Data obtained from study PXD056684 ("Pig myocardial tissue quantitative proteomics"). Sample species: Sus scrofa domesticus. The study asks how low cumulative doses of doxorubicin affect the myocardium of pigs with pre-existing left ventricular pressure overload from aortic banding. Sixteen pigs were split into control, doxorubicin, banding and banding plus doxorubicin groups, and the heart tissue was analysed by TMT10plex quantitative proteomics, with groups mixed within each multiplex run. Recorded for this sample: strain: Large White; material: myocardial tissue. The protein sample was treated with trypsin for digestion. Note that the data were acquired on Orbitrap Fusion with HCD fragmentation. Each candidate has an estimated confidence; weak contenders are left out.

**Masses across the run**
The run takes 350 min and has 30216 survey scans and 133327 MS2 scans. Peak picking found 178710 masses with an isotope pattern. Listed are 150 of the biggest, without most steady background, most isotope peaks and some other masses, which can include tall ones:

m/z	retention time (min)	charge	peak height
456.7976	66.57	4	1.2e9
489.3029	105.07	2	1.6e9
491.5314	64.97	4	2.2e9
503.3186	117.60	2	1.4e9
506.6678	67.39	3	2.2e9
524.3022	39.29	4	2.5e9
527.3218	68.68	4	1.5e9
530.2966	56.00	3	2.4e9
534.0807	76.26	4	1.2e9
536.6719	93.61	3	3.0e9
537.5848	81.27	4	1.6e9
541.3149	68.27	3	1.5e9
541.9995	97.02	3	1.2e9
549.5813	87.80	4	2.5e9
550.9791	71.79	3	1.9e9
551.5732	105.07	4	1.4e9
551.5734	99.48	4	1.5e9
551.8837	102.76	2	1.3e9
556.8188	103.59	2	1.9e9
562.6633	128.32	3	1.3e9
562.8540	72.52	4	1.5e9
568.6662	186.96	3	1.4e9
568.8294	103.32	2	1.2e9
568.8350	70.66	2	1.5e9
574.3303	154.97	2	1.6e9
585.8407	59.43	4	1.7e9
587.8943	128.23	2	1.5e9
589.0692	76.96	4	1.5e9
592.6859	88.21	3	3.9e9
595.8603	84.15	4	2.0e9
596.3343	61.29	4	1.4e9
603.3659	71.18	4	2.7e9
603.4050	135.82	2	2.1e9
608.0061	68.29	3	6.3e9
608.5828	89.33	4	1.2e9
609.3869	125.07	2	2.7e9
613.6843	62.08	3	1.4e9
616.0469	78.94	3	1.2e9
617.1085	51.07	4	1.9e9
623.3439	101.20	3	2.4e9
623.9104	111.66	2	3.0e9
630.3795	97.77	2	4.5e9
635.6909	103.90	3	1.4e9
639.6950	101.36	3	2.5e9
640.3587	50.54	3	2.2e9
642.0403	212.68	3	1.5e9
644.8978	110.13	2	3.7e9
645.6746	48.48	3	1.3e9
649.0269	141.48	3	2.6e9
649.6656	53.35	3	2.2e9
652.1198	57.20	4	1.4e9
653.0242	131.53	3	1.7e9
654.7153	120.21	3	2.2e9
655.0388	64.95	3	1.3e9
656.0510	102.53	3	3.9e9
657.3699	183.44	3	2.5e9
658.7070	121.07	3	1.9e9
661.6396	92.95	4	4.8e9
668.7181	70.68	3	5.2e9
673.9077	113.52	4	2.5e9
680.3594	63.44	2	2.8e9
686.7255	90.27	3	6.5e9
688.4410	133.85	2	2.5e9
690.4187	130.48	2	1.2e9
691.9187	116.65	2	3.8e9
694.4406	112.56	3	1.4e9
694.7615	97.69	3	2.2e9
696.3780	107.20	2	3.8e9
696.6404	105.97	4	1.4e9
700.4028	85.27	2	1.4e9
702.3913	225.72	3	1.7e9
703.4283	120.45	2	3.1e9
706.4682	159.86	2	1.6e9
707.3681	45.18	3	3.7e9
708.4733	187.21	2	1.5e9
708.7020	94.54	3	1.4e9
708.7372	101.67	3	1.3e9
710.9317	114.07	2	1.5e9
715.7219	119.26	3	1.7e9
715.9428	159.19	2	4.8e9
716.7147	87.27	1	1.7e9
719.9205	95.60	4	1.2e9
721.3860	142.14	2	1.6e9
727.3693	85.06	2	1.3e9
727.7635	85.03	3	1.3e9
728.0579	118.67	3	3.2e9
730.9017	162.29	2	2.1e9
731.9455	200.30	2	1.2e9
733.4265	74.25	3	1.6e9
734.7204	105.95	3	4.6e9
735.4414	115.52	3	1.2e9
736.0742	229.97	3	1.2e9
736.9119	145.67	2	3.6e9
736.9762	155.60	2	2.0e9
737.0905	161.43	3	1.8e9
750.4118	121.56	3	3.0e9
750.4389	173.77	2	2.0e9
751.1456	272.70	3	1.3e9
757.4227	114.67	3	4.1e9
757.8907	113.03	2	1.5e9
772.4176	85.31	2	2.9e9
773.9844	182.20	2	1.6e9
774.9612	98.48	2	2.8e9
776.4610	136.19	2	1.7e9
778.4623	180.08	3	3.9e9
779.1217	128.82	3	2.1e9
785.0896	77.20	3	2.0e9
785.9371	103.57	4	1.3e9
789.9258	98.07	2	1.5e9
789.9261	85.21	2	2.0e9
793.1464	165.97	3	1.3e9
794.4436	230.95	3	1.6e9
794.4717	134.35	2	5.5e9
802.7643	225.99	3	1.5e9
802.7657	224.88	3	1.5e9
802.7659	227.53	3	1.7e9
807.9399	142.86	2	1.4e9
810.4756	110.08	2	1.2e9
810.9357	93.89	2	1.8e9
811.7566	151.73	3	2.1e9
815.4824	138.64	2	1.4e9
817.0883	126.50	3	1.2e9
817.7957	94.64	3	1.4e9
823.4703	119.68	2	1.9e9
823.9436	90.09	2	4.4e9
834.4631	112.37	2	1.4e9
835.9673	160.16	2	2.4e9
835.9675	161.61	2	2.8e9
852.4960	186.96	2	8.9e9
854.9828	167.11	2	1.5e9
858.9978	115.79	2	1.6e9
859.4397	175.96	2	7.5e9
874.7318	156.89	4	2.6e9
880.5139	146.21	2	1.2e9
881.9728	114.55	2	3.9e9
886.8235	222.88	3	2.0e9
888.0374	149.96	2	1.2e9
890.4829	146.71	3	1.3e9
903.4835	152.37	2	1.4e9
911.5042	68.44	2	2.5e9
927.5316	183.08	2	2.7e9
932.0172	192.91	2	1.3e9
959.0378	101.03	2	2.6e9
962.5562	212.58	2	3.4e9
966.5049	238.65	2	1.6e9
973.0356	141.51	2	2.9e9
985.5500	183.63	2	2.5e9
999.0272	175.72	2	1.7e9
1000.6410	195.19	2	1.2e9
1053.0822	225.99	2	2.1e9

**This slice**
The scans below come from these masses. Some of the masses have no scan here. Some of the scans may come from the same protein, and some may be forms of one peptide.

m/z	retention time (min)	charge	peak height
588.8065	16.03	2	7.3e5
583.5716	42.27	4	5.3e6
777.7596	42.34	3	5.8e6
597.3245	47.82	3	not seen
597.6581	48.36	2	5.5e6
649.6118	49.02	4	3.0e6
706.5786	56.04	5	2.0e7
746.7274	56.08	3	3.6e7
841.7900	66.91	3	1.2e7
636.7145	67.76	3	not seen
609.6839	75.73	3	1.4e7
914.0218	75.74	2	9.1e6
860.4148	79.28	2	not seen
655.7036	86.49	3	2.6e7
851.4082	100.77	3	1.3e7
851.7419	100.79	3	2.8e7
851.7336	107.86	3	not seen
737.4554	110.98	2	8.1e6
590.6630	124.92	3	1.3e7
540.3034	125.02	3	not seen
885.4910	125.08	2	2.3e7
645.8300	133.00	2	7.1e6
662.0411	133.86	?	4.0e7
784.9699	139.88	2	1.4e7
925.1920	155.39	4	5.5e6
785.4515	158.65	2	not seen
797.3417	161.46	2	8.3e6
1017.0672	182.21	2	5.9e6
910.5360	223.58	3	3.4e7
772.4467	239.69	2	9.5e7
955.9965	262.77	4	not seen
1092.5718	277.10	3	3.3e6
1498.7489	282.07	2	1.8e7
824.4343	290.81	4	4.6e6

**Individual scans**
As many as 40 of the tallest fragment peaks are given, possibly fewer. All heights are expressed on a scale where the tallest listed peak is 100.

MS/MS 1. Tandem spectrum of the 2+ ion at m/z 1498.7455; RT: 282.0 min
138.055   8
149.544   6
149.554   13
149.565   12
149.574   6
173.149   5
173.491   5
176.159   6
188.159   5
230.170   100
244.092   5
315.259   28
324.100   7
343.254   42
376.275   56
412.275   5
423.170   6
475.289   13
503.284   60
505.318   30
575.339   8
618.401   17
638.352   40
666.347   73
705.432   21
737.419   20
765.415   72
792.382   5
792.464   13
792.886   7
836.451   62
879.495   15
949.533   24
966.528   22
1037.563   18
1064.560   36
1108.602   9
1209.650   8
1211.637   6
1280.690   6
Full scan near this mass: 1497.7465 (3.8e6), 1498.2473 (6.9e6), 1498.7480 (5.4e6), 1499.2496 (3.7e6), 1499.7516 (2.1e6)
Peak identities: no assignments
First choice: no confident match

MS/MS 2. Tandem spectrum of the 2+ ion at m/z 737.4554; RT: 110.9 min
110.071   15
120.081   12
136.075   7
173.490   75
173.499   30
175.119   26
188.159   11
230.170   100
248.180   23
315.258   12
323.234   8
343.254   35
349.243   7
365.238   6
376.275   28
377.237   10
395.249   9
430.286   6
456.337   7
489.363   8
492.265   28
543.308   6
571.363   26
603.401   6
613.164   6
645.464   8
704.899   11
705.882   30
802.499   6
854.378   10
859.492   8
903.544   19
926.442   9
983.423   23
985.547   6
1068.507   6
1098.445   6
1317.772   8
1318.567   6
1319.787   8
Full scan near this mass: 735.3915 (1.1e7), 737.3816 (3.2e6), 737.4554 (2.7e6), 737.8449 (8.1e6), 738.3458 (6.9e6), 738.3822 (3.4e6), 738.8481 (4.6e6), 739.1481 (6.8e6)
Peak identities: [(230.170, "cleaved tag"), (315.258, "a1"), (343.254, "b1"), (376.275, "y1"), (456.337, "b2"), (489.363, "y2"), (571.363, "b3"), (603.401, "y3"), (802.499, "y6"), (903.544, "y7"), (985.547, "b8")]
First choice: (+229.16)-LLDTAGANLK(+229.16), 99%

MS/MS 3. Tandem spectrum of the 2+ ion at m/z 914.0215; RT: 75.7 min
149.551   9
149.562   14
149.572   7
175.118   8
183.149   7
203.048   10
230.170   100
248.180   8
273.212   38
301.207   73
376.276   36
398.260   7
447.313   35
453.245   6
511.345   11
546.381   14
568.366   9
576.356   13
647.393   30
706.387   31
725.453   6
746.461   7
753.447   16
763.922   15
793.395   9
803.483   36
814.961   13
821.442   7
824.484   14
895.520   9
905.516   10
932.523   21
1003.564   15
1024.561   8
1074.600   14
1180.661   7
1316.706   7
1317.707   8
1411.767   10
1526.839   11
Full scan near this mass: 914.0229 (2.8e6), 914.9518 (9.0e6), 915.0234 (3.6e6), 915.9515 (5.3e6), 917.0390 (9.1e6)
Peak identities: [(230.170, "cleaved tag"), (273.212, "a1"), (301.207, "b1"), (376.276, "y1"), (398.260, "b2"), (447.313, "y2"), (453.245, "int. PLGGQ"), (511.345, "b3"), (568.366, "b4"), (576.356, "y3"), (647.393, "y4"), (706.387, "y13-H2O²⁺"), (725.453, "a6"), (746.461, "y5"), (753.447, "b6"), (763.922, "y14²⁺"), (803.483, "y6"), (824.484, "b7"), (895.520, "b8"), (905.516, "precursor-NH3²⁺"), (932.523, "y7"), (1003.564, "y8"), (1024.561, "b9"), (1074.600, "y9"), (1180.661, "b11"), (1316.706, "y12"), (1317.707, "y12 13C"), (1411.767, "y13-H2O"), (1526.839, "y14")]
First choice: (+229.16)-APLGGQAAEGVAEAK(+229.16), 99%

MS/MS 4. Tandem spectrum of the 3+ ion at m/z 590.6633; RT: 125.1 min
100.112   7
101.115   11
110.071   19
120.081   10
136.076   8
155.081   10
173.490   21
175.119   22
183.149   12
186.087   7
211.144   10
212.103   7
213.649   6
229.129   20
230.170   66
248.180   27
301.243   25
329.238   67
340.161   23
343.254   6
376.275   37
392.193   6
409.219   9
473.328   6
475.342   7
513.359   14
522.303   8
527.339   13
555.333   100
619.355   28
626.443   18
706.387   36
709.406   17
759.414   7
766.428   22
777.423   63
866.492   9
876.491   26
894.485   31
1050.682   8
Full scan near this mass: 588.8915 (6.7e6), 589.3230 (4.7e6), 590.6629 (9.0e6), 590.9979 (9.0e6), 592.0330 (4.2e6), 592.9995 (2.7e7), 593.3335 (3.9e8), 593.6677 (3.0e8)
Peak identities: [(120.081, "imm. F"), (155.081, "int. PG"), (175.119, "y1"), (183.149, "int. PL-CO"), (186.087, "int. GQ"), (211.144, "int. PL"), (212.103, "int. PGG"), (230.170, "cleaved tag"), (301.243, "a1"), (329.238, "b1"), (340.161, "int. PGGQ"), (392.193, "y3-NH3"), (409.219, "y3"), (522.303, "y4"), (527.339, "a3"), (555.333, "b3"), (619.355, "y5"), (706.387, "y6"), (709.406, "b5"), (759.414, "y7-H2O"), (766.428, "b6"), (777.423, "y7"), (866.492, "a7"), (876.491, "y8"), (894.485, "b7")]
First choice: (+229.16)-VPEPGGQVASPLFSR, 99%

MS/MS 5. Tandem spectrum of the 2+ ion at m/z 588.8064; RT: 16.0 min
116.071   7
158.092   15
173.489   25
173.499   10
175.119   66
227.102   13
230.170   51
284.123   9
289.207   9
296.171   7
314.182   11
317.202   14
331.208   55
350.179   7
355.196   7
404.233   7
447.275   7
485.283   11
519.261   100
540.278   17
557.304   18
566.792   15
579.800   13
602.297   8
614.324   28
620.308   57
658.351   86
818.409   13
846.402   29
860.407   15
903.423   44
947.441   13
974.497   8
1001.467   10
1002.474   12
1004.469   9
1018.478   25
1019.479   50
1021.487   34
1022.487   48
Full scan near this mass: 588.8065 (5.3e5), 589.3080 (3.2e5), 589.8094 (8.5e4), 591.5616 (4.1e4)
Peak identities: [(158.092, "y1-NH3"), (175.119, "y1"), (230.170, "cleaved tag"), (284.123, "int. GEP"), (289.207, "a1"), (317.202, "b1"), (404.233, "b2"), (519.261, "b3"), (579.800, "precursor-H2O²⁺"), (658.351, "y6"), (860.407, "y8")]
First choice: (+229.16)-SSDGEPLSR, 95%

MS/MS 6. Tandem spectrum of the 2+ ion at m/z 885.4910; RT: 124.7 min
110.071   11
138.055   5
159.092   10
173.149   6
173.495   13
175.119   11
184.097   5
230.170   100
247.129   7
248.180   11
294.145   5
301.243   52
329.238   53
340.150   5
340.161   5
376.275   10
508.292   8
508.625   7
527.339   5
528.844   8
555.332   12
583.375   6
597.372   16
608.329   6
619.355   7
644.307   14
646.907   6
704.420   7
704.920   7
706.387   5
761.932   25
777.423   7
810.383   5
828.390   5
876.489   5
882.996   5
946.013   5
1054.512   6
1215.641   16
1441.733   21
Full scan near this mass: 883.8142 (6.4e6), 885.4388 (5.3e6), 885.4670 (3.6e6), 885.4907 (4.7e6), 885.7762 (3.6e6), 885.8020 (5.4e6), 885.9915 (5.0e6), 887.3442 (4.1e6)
The same neutral mass as scan 4, at another charge and at about the same time. Recurring here: that scan's b1, b3, y1, y5, y6, y7 and y8.
Peak identities: [(175.119, "y1"), (230.170, "cleaved tag"), (301.243, "a1"), (329.238, "b1"), (340.161, "int. PGGQ"), (527.339, "a3"), (555.332, "b3"), (608.329, "y12²⁺"), (619.355, "y5"), (706.387, "y6"), (777.423, "y7"), (876.489, "y8"), (1215.641, "y12"), (1441.733, "y14")]
First choice: (+229.16)-VPEPGGQVASPLFSR, 99%

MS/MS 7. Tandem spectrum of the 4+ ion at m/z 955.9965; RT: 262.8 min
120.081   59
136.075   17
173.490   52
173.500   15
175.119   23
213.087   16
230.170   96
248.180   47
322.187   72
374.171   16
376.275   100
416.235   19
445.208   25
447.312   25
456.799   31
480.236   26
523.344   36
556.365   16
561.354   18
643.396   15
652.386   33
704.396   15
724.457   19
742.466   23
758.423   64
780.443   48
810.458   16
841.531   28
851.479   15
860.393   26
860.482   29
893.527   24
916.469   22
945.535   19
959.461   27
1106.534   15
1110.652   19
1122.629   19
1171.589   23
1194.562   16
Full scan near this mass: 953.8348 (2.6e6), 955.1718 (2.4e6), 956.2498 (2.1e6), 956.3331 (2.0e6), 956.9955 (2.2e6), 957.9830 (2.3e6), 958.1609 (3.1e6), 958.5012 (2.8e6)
Peak identities: [(120.081, "imm. F"), (175.119, "y1"), (230.170, "cleaved tag"), (556.365, "b3"), (643.396, "b4"), (704.396, "y6"), (724.457, "b5-H2O"), (742.466, "b5"), (841.531, "b6"), (916.469, "y8"), (1171.589, "y11")]
First choice: (+229.16)-QVVSVVQDEEAGLPFEAVPEPLSPASPDSVTELR, 60%

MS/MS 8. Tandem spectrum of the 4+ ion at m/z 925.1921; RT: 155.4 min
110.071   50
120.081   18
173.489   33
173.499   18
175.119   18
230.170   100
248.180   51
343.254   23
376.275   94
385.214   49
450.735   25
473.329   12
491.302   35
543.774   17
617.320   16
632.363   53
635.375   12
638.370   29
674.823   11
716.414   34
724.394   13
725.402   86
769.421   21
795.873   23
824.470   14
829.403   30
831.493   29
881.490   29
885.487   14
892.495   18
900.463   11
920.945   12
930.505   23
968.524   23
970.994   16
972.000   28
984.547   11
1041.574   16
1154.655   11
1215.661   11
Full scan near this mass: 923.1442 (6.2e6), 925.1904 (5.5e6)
Peak identities: no assignments
First choice: no confident match

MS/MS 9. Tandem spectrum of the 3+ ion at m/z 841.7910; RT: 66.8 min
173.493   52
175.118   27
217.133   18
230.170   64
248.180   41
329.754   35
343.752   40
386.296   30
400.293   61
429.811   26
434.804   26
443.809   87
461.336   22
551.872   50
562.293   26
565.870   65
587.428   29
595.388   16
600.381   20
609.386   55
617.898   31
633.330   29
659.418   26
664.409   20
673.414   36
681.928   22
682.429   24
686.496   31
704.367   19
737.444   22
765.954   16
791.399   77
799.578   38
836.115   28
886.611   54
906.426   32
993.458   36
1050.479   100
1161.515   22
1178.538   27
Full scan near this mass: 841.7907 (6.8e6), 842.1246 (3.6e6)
Peak identities: [(175.118, "y1"), (230.170, "cleaved tag"), (343.752, "b2²⁺"), (400.293, "b3²⁺"), (434.804, "b4-H2O²⁺"), (443.809, "b4²⁺"), (562.293, "y5"), (565.870, "b6²⁺"), (587.428, "b1"), (600.381, "b7-H2O²⁺"), (609.386, "b7²⁺"), (633.330, "y6"), (664.409, "b8-H2O²⁺"), (673.414, "b8²⁺"), (686.496, "b2"), (704.367, "y7"), (737.444, "b9²⁺"), (765.954, "b10²⁺"), (791.399, "y8"), (799.578, "b3"), (836.115, "precursor-NH3³⁺"), (886.611, "b4"), (906.426, "y9"), (993.458, "y10"), (1050.479, "y11"), (1161.515, "y12-NH3"), (1178.538, "y12")]
First choice: (+229.16)-K(+229.16)VLSPFSQQGSDSAATQASR, 99%

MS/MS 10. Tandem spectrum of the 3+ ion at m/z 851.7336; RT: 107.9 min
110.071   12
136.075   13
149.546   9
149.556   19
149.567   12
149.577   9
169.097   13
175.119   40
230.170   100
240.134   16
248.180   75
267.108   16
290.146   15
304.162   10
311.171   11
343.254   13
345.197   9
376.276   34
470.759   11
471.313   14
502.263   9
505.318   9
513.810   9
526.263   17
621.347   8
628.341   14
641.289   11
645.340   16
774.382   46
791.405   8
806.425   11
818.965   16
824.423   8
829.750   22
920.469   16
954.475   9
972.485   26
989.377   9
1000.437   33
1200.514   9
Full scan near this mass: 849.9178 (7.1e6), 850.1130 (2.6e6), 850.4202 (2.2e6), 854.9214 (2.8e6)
Peak identities: [(136.075, "imm. Y"), (175.119, "y1"), (230.170, "cleaved tag"), (240.134, "int. PAA"), (311.171, "int. PAAA"), (345.197, "b1"), (526.263, "y4"), (641.289, "y5"), (645.340, "b4"), (774.382, "b5"), (954.475, "b7-H2O"), (972.485, "b7"), (1000.437, "y8"), (1200.514, "y10")]
First choice: (+229.16)-DATQEPTPAAAAAEPFDN(+0.98)STYR, 90%

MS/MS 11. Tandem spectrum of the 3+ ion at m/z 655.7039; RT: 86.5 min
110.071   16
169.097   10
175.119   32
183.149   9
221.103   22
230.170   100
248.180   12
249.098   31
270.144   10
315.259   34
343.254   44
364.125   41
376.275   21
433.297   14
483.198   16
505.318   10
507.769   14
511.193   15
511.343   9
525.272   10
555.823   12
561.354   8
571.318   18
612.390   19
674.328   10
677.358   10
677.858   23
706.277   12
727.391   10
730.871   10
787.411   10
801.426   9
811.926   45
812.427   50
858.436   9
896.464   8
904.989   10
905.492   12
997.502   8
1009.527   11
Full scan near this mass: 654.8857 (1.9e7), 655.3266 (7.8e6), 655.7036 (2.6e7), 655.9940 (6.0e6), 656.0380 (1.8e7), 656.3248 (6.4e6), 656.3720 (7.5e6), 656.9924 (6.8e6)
Peak identities: [(175.119, "y1"), (230.170, "cleaved tag"), (270.144, "int. PAT"), (315.259, "a1"), (343.254, "b1"), (507.769, "y9²⁺"), (511.343, "b3"), (571.318, "y5"), (612.390, "b4"), (677.358, "y12²⁺"), (811.926, "y15²⁺"), (812.427, "y15²⁺ 13C"), (896.464, "y8-NH3"), (997.502, "y9-NH3")]
First choice: (+229.16)-LPATPLETGERPLGER, 90%

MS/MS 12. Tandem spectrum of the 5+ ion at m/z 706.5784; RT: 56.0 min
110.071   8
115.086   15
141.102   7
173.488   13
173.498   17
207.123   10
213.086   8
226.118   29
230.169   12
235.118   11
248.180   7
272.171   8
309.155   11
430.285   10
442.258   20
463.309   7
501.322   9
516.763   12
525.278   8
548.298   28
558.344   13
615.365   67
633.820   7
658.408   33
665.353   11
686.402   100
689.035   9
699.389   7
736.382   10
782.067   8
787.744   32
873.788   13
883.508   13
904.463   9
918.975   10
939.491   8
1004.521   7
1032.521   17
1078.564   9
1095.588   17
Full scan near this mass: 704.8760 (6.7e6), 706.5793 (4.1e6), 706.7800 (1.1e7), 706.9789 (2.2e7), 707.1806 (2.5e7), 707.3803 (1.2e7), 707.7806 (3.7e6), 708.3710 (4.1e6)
Peak identities: [(110.071, "imm. H"), (207.123, "int. PH-CO"), (213.086, "int. PD"), (226.118, "int. PQ"), (230.169, "cleaved tag"), (235.118, "int. PH"), (272.171, "y2"), (430.285, "b2"), (442.258, "y8²⁺"), (501.322, "b3"), (525.278, "int. PAEAR"), (548.298, "y10²⁺"), (558.344, "b4"), (615.365, "b5"), (658.408, "a6"), (665.353, "y12²⁺"), (686.402, "b6"), (699.389, "y6"), (787.744, "y22³⁺"), (883.508, "y8"), (918.975, "y17²⁺"), (1078.564, "y10-NH3"), (1095.588, "y10")]
First choice: (+229.16)-SLAGGAPQTGVPAEARPGPQQPHPDLAAAERPR, 90%

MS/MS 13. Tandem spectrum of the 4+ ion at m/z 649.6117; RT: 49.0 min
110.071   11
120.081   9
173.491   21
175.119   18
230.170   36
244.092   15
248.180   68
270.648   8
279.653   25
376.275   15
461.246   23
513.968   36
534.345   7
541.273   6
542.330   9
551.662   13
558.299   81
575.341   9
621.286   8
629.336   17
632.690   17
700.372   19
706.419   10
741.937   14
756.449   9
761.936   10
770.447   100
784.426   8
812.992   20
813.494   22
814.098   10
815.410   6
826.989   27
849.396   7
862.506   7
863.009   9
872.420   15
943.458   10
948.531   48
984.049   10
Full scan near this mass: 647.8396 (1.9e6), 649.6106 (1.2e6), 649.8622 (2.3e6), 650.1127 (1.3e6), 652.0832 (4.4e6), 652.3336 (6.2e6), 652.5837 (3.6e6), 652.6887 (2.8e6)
Peak identities: [(175.119, "y1"), (230.170, "cleaved tag"), (244.092, "int. AGD"), (270.648, "y6-H2O²⁺"), (279.653, "y6²⁺"), (461.246, "y5"), (513.968, "b10³⁺"), (541.273, "y6-NH3"), (551.662, "b11³⁺"), (558.299, "y6"), (575.341, "b12³⁺"), (629.336, "y7"), (632.690, "b14³⁺"), (700.372, "y8"), (706.419, "b8²⁺"), (741.937, "b9²⁺"), (761.936, "b10-NH3²⁺"), (770.447, "b10²⁺"), (826.989, "b11²⁺"), (862.506, "b12²⁺"), (863.009, "b12²⁺ 13C"), (872.420, "y10"), (943.458, "y11"), (948.531, "b14²⁺"), (984.049, "b15²⁺")]
First choice: (+229.16)-K(+229.16)ALRPEEEAGIAGDAAPGTAGR, 99%

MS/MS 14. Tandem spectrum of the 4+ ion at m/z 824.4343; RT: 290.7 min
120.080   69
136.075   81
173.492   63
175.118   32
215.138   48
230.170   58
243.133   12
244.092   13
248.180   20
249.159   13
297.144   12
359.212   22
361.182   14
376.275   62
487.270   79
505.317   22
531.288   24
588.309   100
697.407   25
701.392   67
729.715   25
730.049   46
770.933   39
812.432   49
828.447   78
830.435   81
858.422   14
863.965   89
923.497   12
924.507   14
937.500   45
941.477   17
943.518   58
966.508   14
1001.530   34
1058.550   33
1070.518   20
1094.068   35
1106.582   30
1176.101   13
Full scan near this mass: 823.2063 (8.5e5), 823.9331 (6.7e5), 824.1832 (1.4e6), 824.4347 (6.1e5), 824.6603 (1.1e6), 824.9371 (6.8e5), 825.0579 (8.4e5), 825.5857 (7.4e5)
Peak identities: [(120.080, "imm. F"), (136.075, "imm. Y"), (175.118, "y1"), (230.170, "cleaved tag"), (359.212, "b1"), (361.182, "y3"), (531.288, "y5"), (588.309, "y6"), (701.392, "y7"), (812.432, "y8-H2O"), (830.435, "y8"), (943.518, "y9"), (1106.582, "y10")]
First choice: (+229.16)-EIPLDK(+229.16)EMQDAFQNAYLELGGLGER, 90%

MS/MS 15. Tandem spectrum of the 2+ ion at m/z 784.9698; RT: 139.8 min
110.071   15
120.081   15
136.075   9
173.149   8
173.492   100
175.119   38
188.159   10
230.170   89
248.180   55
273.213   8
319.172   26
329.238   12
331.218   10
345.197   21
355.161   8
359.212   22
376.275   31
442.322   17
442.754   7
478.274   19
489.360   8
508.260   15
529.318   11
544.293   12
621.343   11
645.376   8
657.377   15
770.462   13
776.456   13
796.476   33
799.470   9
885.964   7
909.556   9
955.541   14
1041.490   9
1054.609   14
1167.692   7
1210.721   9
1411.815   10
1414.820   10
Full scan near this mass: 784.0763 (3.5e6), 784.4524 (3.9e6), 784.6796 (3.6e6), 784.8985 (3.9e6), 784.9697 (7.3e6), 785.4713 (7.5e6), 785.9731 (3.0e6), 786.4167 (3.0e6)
Peak identities: [(175.119, "y1"), (230.170, "cleaved tag"), (331.218, "a1"), (359.212, "b1"), (544.293, "b3"), (657.377, "b4"), (770.462, "b5"), (776.456, "precursor-NH3²⁺"), (955.541, "b7"), (1054.609, "b8"), (1167.692, "b9"), (1210.721, "y11")]
First choice: (+229.16)-EANLLNAVIVQR, 99%

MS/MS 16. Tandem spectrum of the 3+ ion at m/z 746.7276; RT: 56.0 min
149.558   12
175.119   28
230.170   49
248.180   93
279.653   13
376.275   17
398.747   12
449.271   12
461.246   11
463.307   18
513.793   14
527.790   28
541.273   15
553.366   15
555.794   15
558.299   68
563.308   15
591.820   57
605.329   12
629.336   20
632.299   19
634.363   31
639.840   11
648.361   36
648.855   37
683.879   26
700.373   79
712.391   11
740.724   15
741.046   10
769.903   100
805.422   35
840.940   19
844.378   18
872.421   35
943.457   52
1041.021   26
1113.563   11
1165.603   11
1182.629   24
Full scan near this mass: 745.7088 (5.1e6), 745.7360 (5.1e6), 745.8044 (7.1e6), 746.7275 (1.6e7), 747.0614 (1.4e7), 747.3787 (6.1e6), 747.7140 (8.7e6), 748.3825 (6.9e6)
Relative to scan 13, this peptide measures about 357.26 Da lighter. Shared peaks include scan 13's y1, y5, y6, y6²⁺, y7, y8, y10 and y11. Shifted by that mass, divided by the ion's charge: scan 13's b8²⁺ to 527.790 (b7²⁺ here), b9²⁺ to 563.308 (b8²⁺ here), b10²⁺ to 591.820 (b9²⁺ here), b11²⁺ to 648.361 (b10²⁺ here), b12²⁺ to 683.879 (b11²⁺ here).
Peak identities: [(175.119, "y1"), (230.170, "cleaved tag"), (279.653, "y6²⁺"), (398.747, "b5²⁺"), (461.246, "y5"), (527.790, "b7²⁺"), (541.273, "y6-NH3"), (553.366, "b3-NH3"), (558.299, "y6"), (563.308, "b8²⁺"), (591.820, "b9²⁺"), (629.336, "y7"), (648.361, "b10²⁺"), (683.879, "b11²⁺"), (700.373, "y8"), (712.391, "b12²⁺"), (740.724, "precursor-H2O³⁺"), (741.046, "precursor-NH3³⁺"), (769.903, "b13²⁺"), (805.422, "b14²⁺"), (840.940, "b15²⁺"), (872.421, "y10"), (943.457, "y11"), (1113.563, "y13"), (1165.603, "b9-NH3"), (1182.629, "b9")]
First choice: (+229.16)-ALRPEEEAGIAGDAAPGTAGR, 99%

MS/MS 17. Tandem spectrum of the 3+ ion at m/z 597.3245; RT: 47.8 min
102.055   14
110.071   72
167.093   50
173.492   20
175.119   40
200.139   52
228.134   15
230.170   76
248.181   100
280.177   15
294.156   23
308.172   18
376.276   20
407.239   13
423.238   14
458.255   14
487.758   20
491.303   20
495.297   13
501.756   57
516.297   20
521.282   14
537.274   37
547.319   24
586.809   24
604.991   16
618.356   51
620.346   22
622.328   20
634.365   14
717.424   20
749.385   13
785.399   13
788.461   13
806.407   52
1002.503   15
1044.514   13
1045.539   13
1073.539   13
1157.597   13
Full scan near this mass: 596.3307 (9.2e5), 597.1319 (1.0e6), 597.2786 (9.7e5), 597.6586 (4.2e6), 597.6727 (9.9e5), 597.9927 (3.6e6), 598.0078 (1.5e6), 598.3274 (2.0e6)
Peak identities: [(102.055, "imm. E"), (175.119, "y1"), (230.170, "cleaved tag"), (501.756, "b7²⁺"), (537.274, "b8²⁺"), (547.319, "y5"), (586.809, "b9²⁺"), (618.356, "y6"), (622.328, "b10²⁺"), (717.424, "y7"), (785.399, "b5-NH3"), (788.461, "y8"), (1002.503, "b7"), (1045.539, "a8"), (1073.539, "b8")]
First choice: (+229.16)-RTEEGAEAVATLASR, 90%

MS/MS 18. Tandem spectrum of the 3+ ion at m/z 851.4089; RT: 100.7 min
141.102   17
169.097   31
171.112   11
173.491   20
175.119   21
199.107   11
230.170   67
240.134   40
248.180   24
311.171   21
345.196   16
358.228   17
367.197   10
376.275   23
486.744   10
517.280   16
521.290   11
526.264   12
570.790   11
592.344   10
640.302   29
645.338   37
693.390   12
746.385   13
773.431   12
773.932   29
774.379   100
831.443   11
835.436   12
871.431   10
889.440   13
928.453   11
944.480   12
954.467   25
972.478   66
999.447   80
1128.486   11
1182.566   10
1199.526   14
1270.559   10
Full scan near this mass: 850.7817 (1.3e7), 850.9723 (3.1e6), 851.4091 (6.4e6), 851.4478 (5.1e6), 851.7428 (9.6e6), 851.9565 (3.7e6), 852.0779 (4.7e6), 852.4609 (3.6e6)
Relative to scan 10, the neutral mass is about 0.97 Da lighter. Shared peaks include scan 10's b1, b4, b5, b7, y1 and y4. Shifted by that mass: that scan's y5 to 640.302, y8 to 999.447, y10 to 1199.526.
Peak identities: [(141.102, "int. PA-CO"), (169.097, "int. PA"), (171.112, "int. PT-CO"), (175.119, "y1"), (199.107, "int. PT"), (230.170, "cleaved tag"), (240.134, "int. PAA"), (311.171, "int. PAAA"), (345.196, "b1"), (367.197, "int. PTPA"), (517.280, "b3"), (526.264, "y4"), (640.302, "y5"), (645.338, "b4"), (746.385, "a5"), (774.379, "b5"), (871.431, "b6"), (944.480, "a7"), (954.467, "b7-H2O"), (972.478, "b7"), (999.447, "y8"), (1128.486, "y9"), (1199.526, "y10"), (1270.559, "y11")]
First choice: (+229.16)-DATQEPTPAAAAAEPFDNSTYR, 99%

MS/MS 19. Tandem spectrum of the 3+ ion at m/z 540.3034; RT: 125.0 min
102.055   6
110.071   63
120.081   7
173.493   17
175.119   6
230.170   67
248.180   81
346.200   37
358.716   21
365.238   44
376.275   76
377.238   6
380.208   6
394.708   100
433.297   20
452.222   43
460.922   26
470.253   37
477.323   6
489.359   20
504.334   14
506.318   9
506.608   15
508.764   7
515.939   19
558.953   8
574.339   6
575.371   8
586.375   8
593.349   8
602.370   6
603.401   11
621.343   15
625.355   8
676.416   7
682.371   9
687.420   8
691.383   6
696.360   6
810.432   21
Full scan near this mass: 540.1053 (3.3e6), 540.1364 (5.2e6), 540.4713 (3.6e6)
Peak identities: no assignments
First choice: none found

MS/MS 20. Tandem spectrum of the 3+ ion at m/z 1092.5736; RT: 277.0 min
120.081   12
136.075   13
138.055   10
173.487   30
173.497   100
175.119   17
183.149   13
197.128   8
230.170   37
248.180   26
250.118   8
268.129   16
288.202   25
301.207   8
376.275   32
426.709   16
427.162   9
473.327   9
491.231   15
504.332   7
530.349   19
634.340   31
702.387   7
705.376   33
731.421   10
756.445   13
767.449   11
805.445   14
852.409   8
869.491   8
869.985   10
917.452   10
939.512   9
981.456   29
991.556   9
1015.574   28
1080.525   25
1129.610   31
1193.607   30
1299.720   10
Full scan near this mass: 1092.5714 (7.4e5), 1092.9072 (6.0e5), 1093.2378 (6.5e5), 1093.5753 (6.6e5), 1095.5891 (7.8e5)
Peak identities: [(120.081, "imm. F"), (175.119, "y1"), (230.170, "cleaved tag"), (288.202, "y2"), (301.207, "b1"), (634.340, "b4"), (705.376, "b5"), (805.445, "y7"), (852.409, "b6"), (917.452, "b7-CH4SO"), (981.456, "b7"), (1015.574, "y9"), (1080.525, "b8"), (1129.610, "y10"), (1193.607, "b9"), (1299.720, "y12")]
First choice: (+229.16)-AFADAM(+15.99)EVIPSTLAENAGLNPISTVTELR, 90%

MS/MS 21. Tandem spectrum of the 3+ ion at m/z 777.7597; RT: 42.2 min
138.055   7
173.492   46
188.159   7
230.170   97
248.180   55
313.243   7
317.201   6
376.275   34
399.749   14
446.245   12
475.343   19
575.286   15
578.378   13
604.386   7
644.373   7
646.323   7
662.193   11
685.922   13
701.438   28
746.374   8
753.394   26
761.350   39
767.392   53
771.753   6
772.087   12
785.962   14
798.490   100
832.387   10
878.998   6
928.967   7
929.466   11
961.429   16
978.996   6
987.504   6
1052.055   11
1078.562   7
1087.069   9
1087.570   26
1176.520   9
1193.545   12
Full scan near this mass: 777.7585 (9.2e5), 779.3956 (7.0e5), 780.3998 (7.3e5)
Peak identities: [(230.170, "cleaved tag"), (317.201, "b1"), (376.275, "y1"), (399.749, "y5²⁺"), (446.245, "b2"), (475.343, "y2"), (575.286, "b3"), (578.378, "y6²⁺"), (604.386, "y3"), (646.323, "b4"), (685.922, "y8²⁺"), (701.438, "y4"), (761.350, "b5"), (767.392, "b10²⁺"), (771.753, "precursor-H2O³⁺"), (772.087, "precursor-NH3³⁺"), (785.962, "y10²⁺"), (798.490, "y5"), (832.387, "b6"), (878.998, "y12²⁺"), (928.967, "b13²⁺"), (929.466, "b13²⁺ 13C"), (961.429, "b7"), (1176.520, "b9")]
First choice: (+229.16)-SEEADAESQK(+229.16)PPEVK(+229.16), 99%

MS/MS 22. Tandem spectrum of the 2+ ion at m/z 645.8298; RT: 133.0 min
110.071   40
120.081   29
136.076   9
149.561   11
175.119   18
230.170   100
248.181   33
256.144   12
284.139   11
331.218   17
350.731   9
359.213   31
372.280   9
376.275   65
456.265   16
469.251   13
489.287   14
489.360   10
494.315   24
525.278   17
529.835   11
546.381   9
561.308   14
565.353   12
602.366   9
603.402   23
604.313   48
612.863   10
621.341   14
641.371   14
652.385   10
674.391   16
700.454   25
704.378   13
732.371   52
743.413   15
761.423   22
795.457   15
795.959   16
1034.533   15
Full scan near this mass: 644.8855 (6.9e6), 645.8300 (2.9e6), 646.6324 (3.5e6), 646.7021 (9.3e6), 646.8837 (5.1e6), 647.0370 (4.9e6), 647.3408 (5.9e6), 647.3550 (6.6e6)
Peak identities: [(230.170, "cleaved tag"), (331.218, "b1"), (489.287, "b3"), (604.313, "b4"), (704.378, "a5"), (732.371, "b5")]
First choice: (+229.16)-TASDQPWSGL, 90%
Looks chimeric with: (+229.16)-TETISFGSVSPGGIK(+229.16), charge 3, m/z 646.70; its peaks: y1 376.275, y2 489.360, y3 546.381, b3 561.308, y4 603.402, b4 674.391, y5 700.454, b5 761.423

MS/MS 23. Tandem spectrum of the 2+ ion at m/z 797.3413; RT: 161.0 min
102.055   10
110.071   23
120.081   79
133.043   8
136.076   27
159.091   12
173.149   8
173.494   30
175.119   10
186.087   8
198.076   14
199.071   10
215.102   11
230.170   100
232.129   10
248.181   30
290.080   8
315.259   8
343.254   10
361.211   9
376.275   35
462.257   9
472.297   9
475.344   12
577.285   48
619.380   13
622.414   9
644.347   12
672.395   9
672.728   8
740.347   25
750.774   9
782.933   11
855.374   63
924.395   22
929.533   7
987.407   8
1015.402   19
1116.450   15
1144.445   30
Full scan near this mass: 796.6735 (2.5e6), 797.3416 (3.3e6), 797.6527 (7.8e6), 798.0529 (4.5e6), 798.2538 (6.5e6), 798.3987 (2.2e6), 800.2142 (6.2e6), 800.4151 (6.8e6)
Peak identities: [(102.055, "imm. E"), (120.081, "imm. F"), (133.043, "imm. C(cam)"), (136.076, "imm. Y"), (186.087, "int. AN"), (215.102, "y2-NH3"), (230.170, "cleaved tag"), (232.129, "y2"), (290.080, "int. C(+57.02)E"), (361.211, "b1"), (462.257, "b2"), (577.285, "b3"), (740.347, "b4"), (855.374, "b5"), (987.407, "a6"), (1015.402, "b6"), (1116.450, "a7"), (1144.445, "b7")]
First choice: (+229.16)-MTDYDC(+57.02)EFANV, 99%

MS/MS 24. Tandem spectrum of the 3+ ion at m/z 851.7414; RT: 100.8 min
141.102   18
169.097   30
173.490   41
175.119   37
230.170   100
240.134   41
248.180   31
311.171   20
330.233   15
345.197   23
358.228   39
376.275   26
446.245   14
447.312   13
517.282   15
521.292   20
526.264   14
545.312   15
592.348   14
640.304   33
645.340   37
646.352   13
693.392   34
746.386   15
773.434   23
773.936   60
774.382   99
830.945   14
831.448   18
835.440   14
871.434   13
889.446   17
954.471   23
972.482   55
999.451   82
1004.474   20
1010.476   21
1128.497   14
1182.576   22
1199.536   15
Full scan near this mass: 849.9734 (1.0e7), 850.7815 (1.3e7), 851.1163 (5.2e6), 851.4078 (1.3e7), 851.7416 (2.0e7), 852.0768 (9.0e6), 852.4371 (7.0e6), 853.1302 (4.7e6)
Peak identities: [(175.119, "y1"), (230.170, "cleaved tag"), (240.134, "int. PAA"), (311.171, "int. PAAA"), (345.197, "b1"), (517.282, "b3"), (526.264, "y4"), (640.304, "y5"), (645.340, "b4"), (746.386, "a5"), (774.382, "b5"), (871.434, "b6"), (954.471, "b7-H2O"), (972.482, "b7"), (999.451, "y8"), (1128.497, "y9"), (1199.536, "y10")]
First choice: (+229.16)-DATQEPTPAAAAAEPFDNSTYR at M+1, 98%

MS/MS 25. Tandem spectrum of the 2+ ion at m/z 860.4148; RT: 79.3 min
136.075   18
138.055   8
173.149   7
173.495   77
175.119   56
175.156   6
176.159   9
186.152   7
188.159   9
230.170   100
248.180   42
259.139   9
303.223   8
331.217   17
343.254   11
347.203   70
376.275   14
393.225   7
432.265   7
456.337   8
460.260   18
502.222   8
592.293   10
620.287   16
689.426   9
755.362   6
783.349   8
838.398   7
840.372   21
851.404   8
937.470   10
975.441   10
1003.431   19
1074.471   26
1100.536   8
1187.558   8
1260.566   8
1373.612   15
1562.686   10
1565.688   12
Peak identities: [(136.075, "imm. Y"), (175.119, "y1"), (230.170, "cleaved tag"), (259.139, "y2-NH3"), (303.223, "a1"), (331.217, "b1"), (347.203, "y3"), (432.265, "a2"), (460.260, "b2"), (592.293, "a3"), (620.287, "b3"), (755.362, "a4"), (783.349, "b4"), (840.372, "b5"), (851.404, "precursor-H2O²⁺"), (937.470, "y9"), (975.441, "a6"), (1003.431, "b6"), (1074.471, "b7"), (1100.536, "y10"), (1187.558, "b8"), (1260.566, "y11"), (1373.612, "b10")]
First choice: (+229.16)-TEC(+57.02)YGYALADATR, 99%

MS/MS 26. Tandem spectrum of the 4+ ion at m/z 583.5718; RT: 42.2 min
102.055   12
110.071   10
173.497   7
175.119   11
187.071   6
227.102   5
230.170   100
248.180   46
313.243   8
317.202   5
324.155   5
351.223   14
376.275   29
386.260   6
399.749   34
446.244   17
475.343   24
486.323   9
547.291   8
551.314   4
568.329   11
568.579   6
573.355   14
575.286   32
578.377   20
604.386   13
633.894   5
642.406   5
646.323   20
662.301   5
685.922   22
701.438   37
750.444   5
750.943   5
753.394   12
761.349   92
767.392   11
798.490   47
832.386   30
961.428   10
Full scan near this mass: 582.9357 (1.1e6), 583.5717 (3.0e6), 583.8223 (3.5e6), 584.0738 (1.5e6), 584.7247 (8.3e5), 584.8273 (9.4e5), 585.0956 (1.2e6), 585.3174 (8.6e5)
Same neutral mass as scan 21, in a different charge state and at about the same time. Recurring here: that scan's y1, y2, y3, y4, y5, y5²⁺, y6²⁺ and y8²⁺.
Peak identities: [(102.055, "imm. E"), (187.071, "int. AD"), (227.102, "int. PE"), (230.170, "cleaved tag"), (317.202, "b1"), (324.155, "int. PPE"), (351.223, "y4²⁺"), (376.275, "y1"), (399.749, "y5²⁺"), (446.244, "b2"), (475.343, "y2"), (486.323, "int. QK(+229.16)"), (547.291, "a3"), (573.355, "int. SQK(+229.16)"), (575.286, "b3"), (578.377, "y6²⁺"), (604.386, "y3"), (633.894, "y7-NH3²⁺"), (642.406, "y7²⁺"), (646.323, "b4"), (685.922, "y8²⁺"), (701.438, "y4"), (750.444, "y9²⁺"), (750.943, "y9²⁺ 13C"), (761.349, "b5"), (767.392, "b10²⁺"), (798.490, "y5"), (832.386, "b6"), (961.428, "b7")]
First choice: (+229.16)-SEEADAESQK(+229.16)PPEVK(+229.16), 99%

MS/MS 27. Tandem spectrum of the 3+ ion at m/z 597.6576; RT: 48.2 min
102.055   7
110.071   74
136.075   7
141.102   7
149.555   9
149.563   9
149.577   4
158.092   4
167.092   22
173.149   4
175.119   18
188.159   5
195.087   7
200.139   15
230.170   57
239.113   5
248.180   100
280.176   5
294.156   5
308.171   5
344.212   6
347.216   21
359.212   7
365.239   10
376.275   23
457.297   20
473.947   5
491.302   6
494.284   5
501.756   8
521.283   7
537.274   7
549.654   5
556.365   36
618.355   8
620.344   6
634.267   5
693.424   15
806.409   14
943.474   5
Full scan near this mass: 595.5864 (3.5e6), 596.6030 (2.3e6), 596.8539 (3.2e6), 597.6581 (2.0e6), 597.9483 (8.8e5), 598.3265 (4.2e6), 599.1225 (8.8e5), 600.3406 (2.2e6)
Peak identities: [(102.055, "imm. E"), (158.092, "y1-NH3"), (175.119, "y1"), (230.170, "cleaved tag"), (359.212, "y7²⁺"), (501.756, "b7²⁺"), (537.274, "b8²⁺"), (618.355, "y6")]
First choice: (+229.16)-RTEEGAEAVATLASR at M+1, 65%

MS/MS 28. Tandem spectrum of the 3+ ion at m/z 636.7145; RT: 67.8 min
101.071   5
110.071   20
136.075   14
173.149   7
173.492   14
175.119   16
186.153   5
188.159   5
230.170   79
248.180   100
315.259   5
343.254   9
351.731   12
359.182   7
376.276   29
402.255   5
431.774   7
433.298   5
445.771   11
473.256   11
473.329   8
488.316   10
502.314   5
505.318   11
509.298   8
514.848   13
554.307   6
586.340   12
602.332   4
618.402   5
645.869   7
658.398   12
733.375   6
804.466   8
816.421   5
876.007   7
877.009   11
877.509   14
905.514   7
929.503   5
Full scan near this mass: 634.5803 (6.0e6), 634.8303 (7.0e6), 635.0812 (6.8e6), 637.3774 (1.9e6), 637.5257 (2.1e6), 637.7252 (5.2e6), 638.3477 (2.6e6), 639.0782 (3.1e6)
Peak identities: [(230.170, "cleaved tag"), (351.731, "b2²⁺"), (376.276, "y1"), (402.255, "b3²⁺"), (445.771, "b4²⁺"), (502.314, "b5²⁺"), (505.318, "y2"), (618.402, "y3"), (645.869, "b8²⁺"), (804.466, "y5"), (905.514, "y6")]
First choice: (+229.16)-K(+229.16)DTSITGELEK(+229.16), 99%

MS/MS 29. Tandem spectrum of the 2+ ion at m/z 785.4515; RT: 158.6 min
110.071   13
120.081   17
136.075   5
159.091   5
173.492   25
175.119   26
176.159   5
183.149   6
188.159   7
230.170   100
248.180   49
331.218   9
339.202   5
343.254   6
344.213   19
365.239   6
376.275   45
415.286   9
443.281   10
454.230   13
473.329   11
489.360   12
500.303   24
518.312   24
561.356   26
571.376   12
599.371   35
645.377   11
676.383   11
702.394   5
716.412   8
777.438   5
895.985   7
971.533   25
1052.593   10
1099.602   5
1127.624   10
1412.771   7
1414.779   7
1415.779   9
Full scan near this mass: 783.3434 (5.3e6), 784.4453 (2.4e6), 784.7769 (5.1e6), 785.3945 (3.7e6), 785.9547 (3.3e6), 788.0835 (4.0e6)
Peak identities: [(175.119, "y1"), (230.170, "cleaved tag"), (339.202, "int. PLQ"), (344.213, "b1"), (415.286, "a2"), (443.281, "b2"), (454.230, "int. PLQD"), (500.303, "b3"), (518.312, "y4"), (571.376, "a4"), (599.371, "b4"), (971.533, "y8"), (1052.593, "b8"), (1127.624, "y10")]
First choice: (+229.16)-NVGVPLQDLMVR, 99%

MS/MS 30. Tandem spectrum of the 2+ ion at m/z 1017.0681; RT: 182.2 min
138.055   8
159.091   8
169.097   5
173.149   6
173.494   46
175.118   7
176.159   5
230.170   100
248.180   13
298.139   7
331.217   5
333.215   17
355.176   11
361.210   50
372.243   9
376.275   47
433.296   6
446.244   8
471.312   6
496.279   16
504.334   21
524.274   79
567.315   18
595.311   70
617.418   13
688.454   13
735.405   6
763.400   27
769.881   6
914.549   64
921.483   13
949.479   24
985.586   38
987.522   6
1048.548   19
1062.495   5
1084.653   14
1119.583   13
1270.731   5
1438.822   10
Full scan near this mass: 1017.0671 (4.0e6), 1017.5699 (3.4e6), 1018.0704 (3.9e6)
Peak identities: [(159.091, "imm. W"), (169.097, "int. AP"), (230.170, "cleaved tag"), (298.139, "int. APE"), (333.215, "a1"), (355.176, "int. PAW"), (361.210, "b1"), (376.275, "y1"), (496.279, "a2"), (504.334, "y2"), (524.274, "b2"), (567.315, "a3"), (595.311, "b3"), (617.418, "y3"), (688.454, "y4"), (735.405, "a5"), (763.400, "b5"), (914.549, "y6"), (921.483, "a6"), (949.479, "b6"), (985.586, "y7"), (1048.548, "b7"), (1084.653, "y8"), (1119.583, "b8"), (1270.731, "y9"), (1438.822, "y11")]
First choice: (+229.16)-MYAPAWVAPEALQK(+229.16), 99%

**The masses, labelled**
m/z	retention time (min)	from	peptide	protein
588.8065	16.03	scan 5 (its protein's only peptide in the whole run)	(+229.16)-SSDGEPLSR	AEBP2 (rests on one peptide)
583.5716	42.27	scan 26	(+229.16)-SEEADAESQK(+229.16)PPEVK(+229.16)	NADH dehydrogenase ubiquinone flavoprotein 3, mitochondrial isoform X1 (A0A480JTE4)
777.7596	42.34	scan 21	(+229.16)-SEEADAESQK(+229.16)PPEVK(+229.16)	NADH dehydrogenase ubiquinone flavoprotein 3, mitochondrial isoform X1 (A0A480JTE4)
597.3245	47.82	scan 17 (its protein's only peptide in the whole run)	(+229.16)-RTEEGAEAVATLASR	FHOD3 (rests on one peptide)
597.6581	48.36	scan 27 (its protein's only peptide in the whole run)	(+229.16)-RTEEGAEAVATLASR at M+1 (uncertain)	FHOD3, if the peptide is right (rests on one peptide)
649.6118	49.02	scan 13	(+229.16)-K(+229.16)ALRPEEEAGIAGDAAPGTAGR	NADH dehydrogenase ubiquinone flavoprotein 3, mitochondrial isoform X1 (A0A480JTE4)
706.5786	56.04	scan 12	(+229.16)-SLAGGAPQTGVPAEARPGPQQPHPDLAAAERPR	NADH dehydrogenase ubiquinone flavoprotein 3, mitochondrial isoform X1 (A0A480JTE4)
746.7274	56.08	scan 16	(+229.16)-ALRPEEEAGIAGDAAPGTAGR	NADH dehydrogenase ubiquinone flavoprotein 3, mitochondrial isoform X1 (A0A480JTE4)
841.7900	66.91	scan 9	(+229.16)-K(+229.16)VLSPFSQQGSDSAATQASR	NADH dehydrogenase ubiquinone flavoprotein 3, mitochondrial isoform X1 (A0A480JTE4)
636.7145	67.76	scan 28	(+229.16)-K(+229.16)DTSITGELEK(+229.16)	Myosin-9 (A0A480QL86)
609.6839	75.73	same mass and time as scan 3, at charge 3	(+229.16)-APLGGQAAEGVAEAK(+229.16)	NADH dehydrogenase ubiquinone flavoprotein 3, mitochondrial isoform X1 (A0A480JTE4)
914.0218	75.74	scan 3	(+229.16)-APLGGQAAEGVAEAK(+229.16)	NADH dehydrogenase ubiquinone flavoprotein 3, mitochondrial isoform X1 (A0A480JTE4)
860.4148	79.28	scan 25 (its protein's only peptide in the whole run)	(+229.16)-TEC(+57.02)YGYALADATR	PPP5C (rests on one peptide)
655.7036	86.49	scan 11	(+229.16)-LPATPLETGERPLGER	NADH dehydrogenase ubiquinone flavoprotein 3, mitochondrial isoform X1 (A0A480JTE4)
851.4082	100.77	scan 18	(+229.16)-DATQEPTPAAAAAEPFDNSTYR	NADH dehydrogenase ubiquinone flavoprotein 3, mitochondrial isoform X1 (A0A480JTE4)
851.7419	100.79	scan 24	(+229.16)-DATQEPTPAAAAAEPFDNSTYR at M+1	NADH dehydrogenase ubiquinone flavoprotein 3, mitochondrial isoform X1 (A0A480JTE4)
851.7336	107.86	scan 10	(+229.16)-DATQEPTPAAAAAEPFDN(+0.98)STYR	NADH dehydrogenase ubiquinone flavoprotein 3, mitochondrial isoform X1 (A0A480JTE4)
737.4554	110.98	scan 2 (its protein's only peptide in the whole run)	(+229.16)-LLDTAGANLK(+229.16)	GRHPR (rests on one peptide)
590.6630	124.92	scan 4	(+229.16)-VPEPGGQVASPLFSR	NADH dehydrogenase ubiquinone flavoprotein 3, mitochondrial isoform X1 (A0A480JTE4)
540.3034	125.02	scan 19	unknown	-
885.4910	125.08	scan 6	(+229.16)-VPEPGGQVASPLFSR	NADH dehydrogenase ubiquinone flavoprotein 3, mitochondrial isoform X1 (A0A480JTE4)
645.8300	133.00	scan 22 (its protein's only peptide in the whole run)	(+229.16)-TASDQPWSGL	Spectrin beta chain (A0A480F030) (rests on one peptide)
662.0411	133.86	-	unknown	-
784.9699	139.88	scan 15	(+229.16)-EANLLNAVIVQR	NSFL1C
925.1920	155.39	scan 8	unknown	-
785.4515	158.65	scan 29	(+229.16)-NVGVPLQDLMVR	DNPEP
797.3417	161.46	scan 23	(+229.16)-MTDYDC(+57.02)EFANV	DPT
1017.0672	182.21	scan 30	(+229.16)-MYAPAWVAPEALQK(+229.16)	ILK
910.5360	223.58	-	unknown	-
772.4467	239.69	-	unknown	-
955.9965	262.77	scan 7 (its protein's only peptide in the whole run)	(+229.16)-QVVSVVQDEEAGLPFEAVPEPLSPASPDSVTELR (uncertain)	FAM129B, if the peptide is right (rests on one peptide)
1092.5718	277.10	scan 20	(+229.16)-AFADAM(+15.99)EVIPSTLAENAGLNPISTVTELR	CCT4
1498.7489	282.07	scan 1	unknown	-
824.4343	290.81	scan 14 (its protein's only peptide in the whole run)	(+229.16)-EIPLDK(+229.16)EMQDAFQNAYLELGGLGER	ATP1A2 (rests on one peptide)

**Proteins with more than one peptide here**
- Scans 3, 4, 6, 9, 10, 11, 12, 13, 16, 18, 21, 24 and 26: 9 peptides of NADH dehydrogenase ubiquinone flavoprotein 3, mitochondrial isoform X1 (A0A480JTE4). These scans cover residues 127-146, 197-229, 273-287, 320-365 and 392-435 of its 471 residues.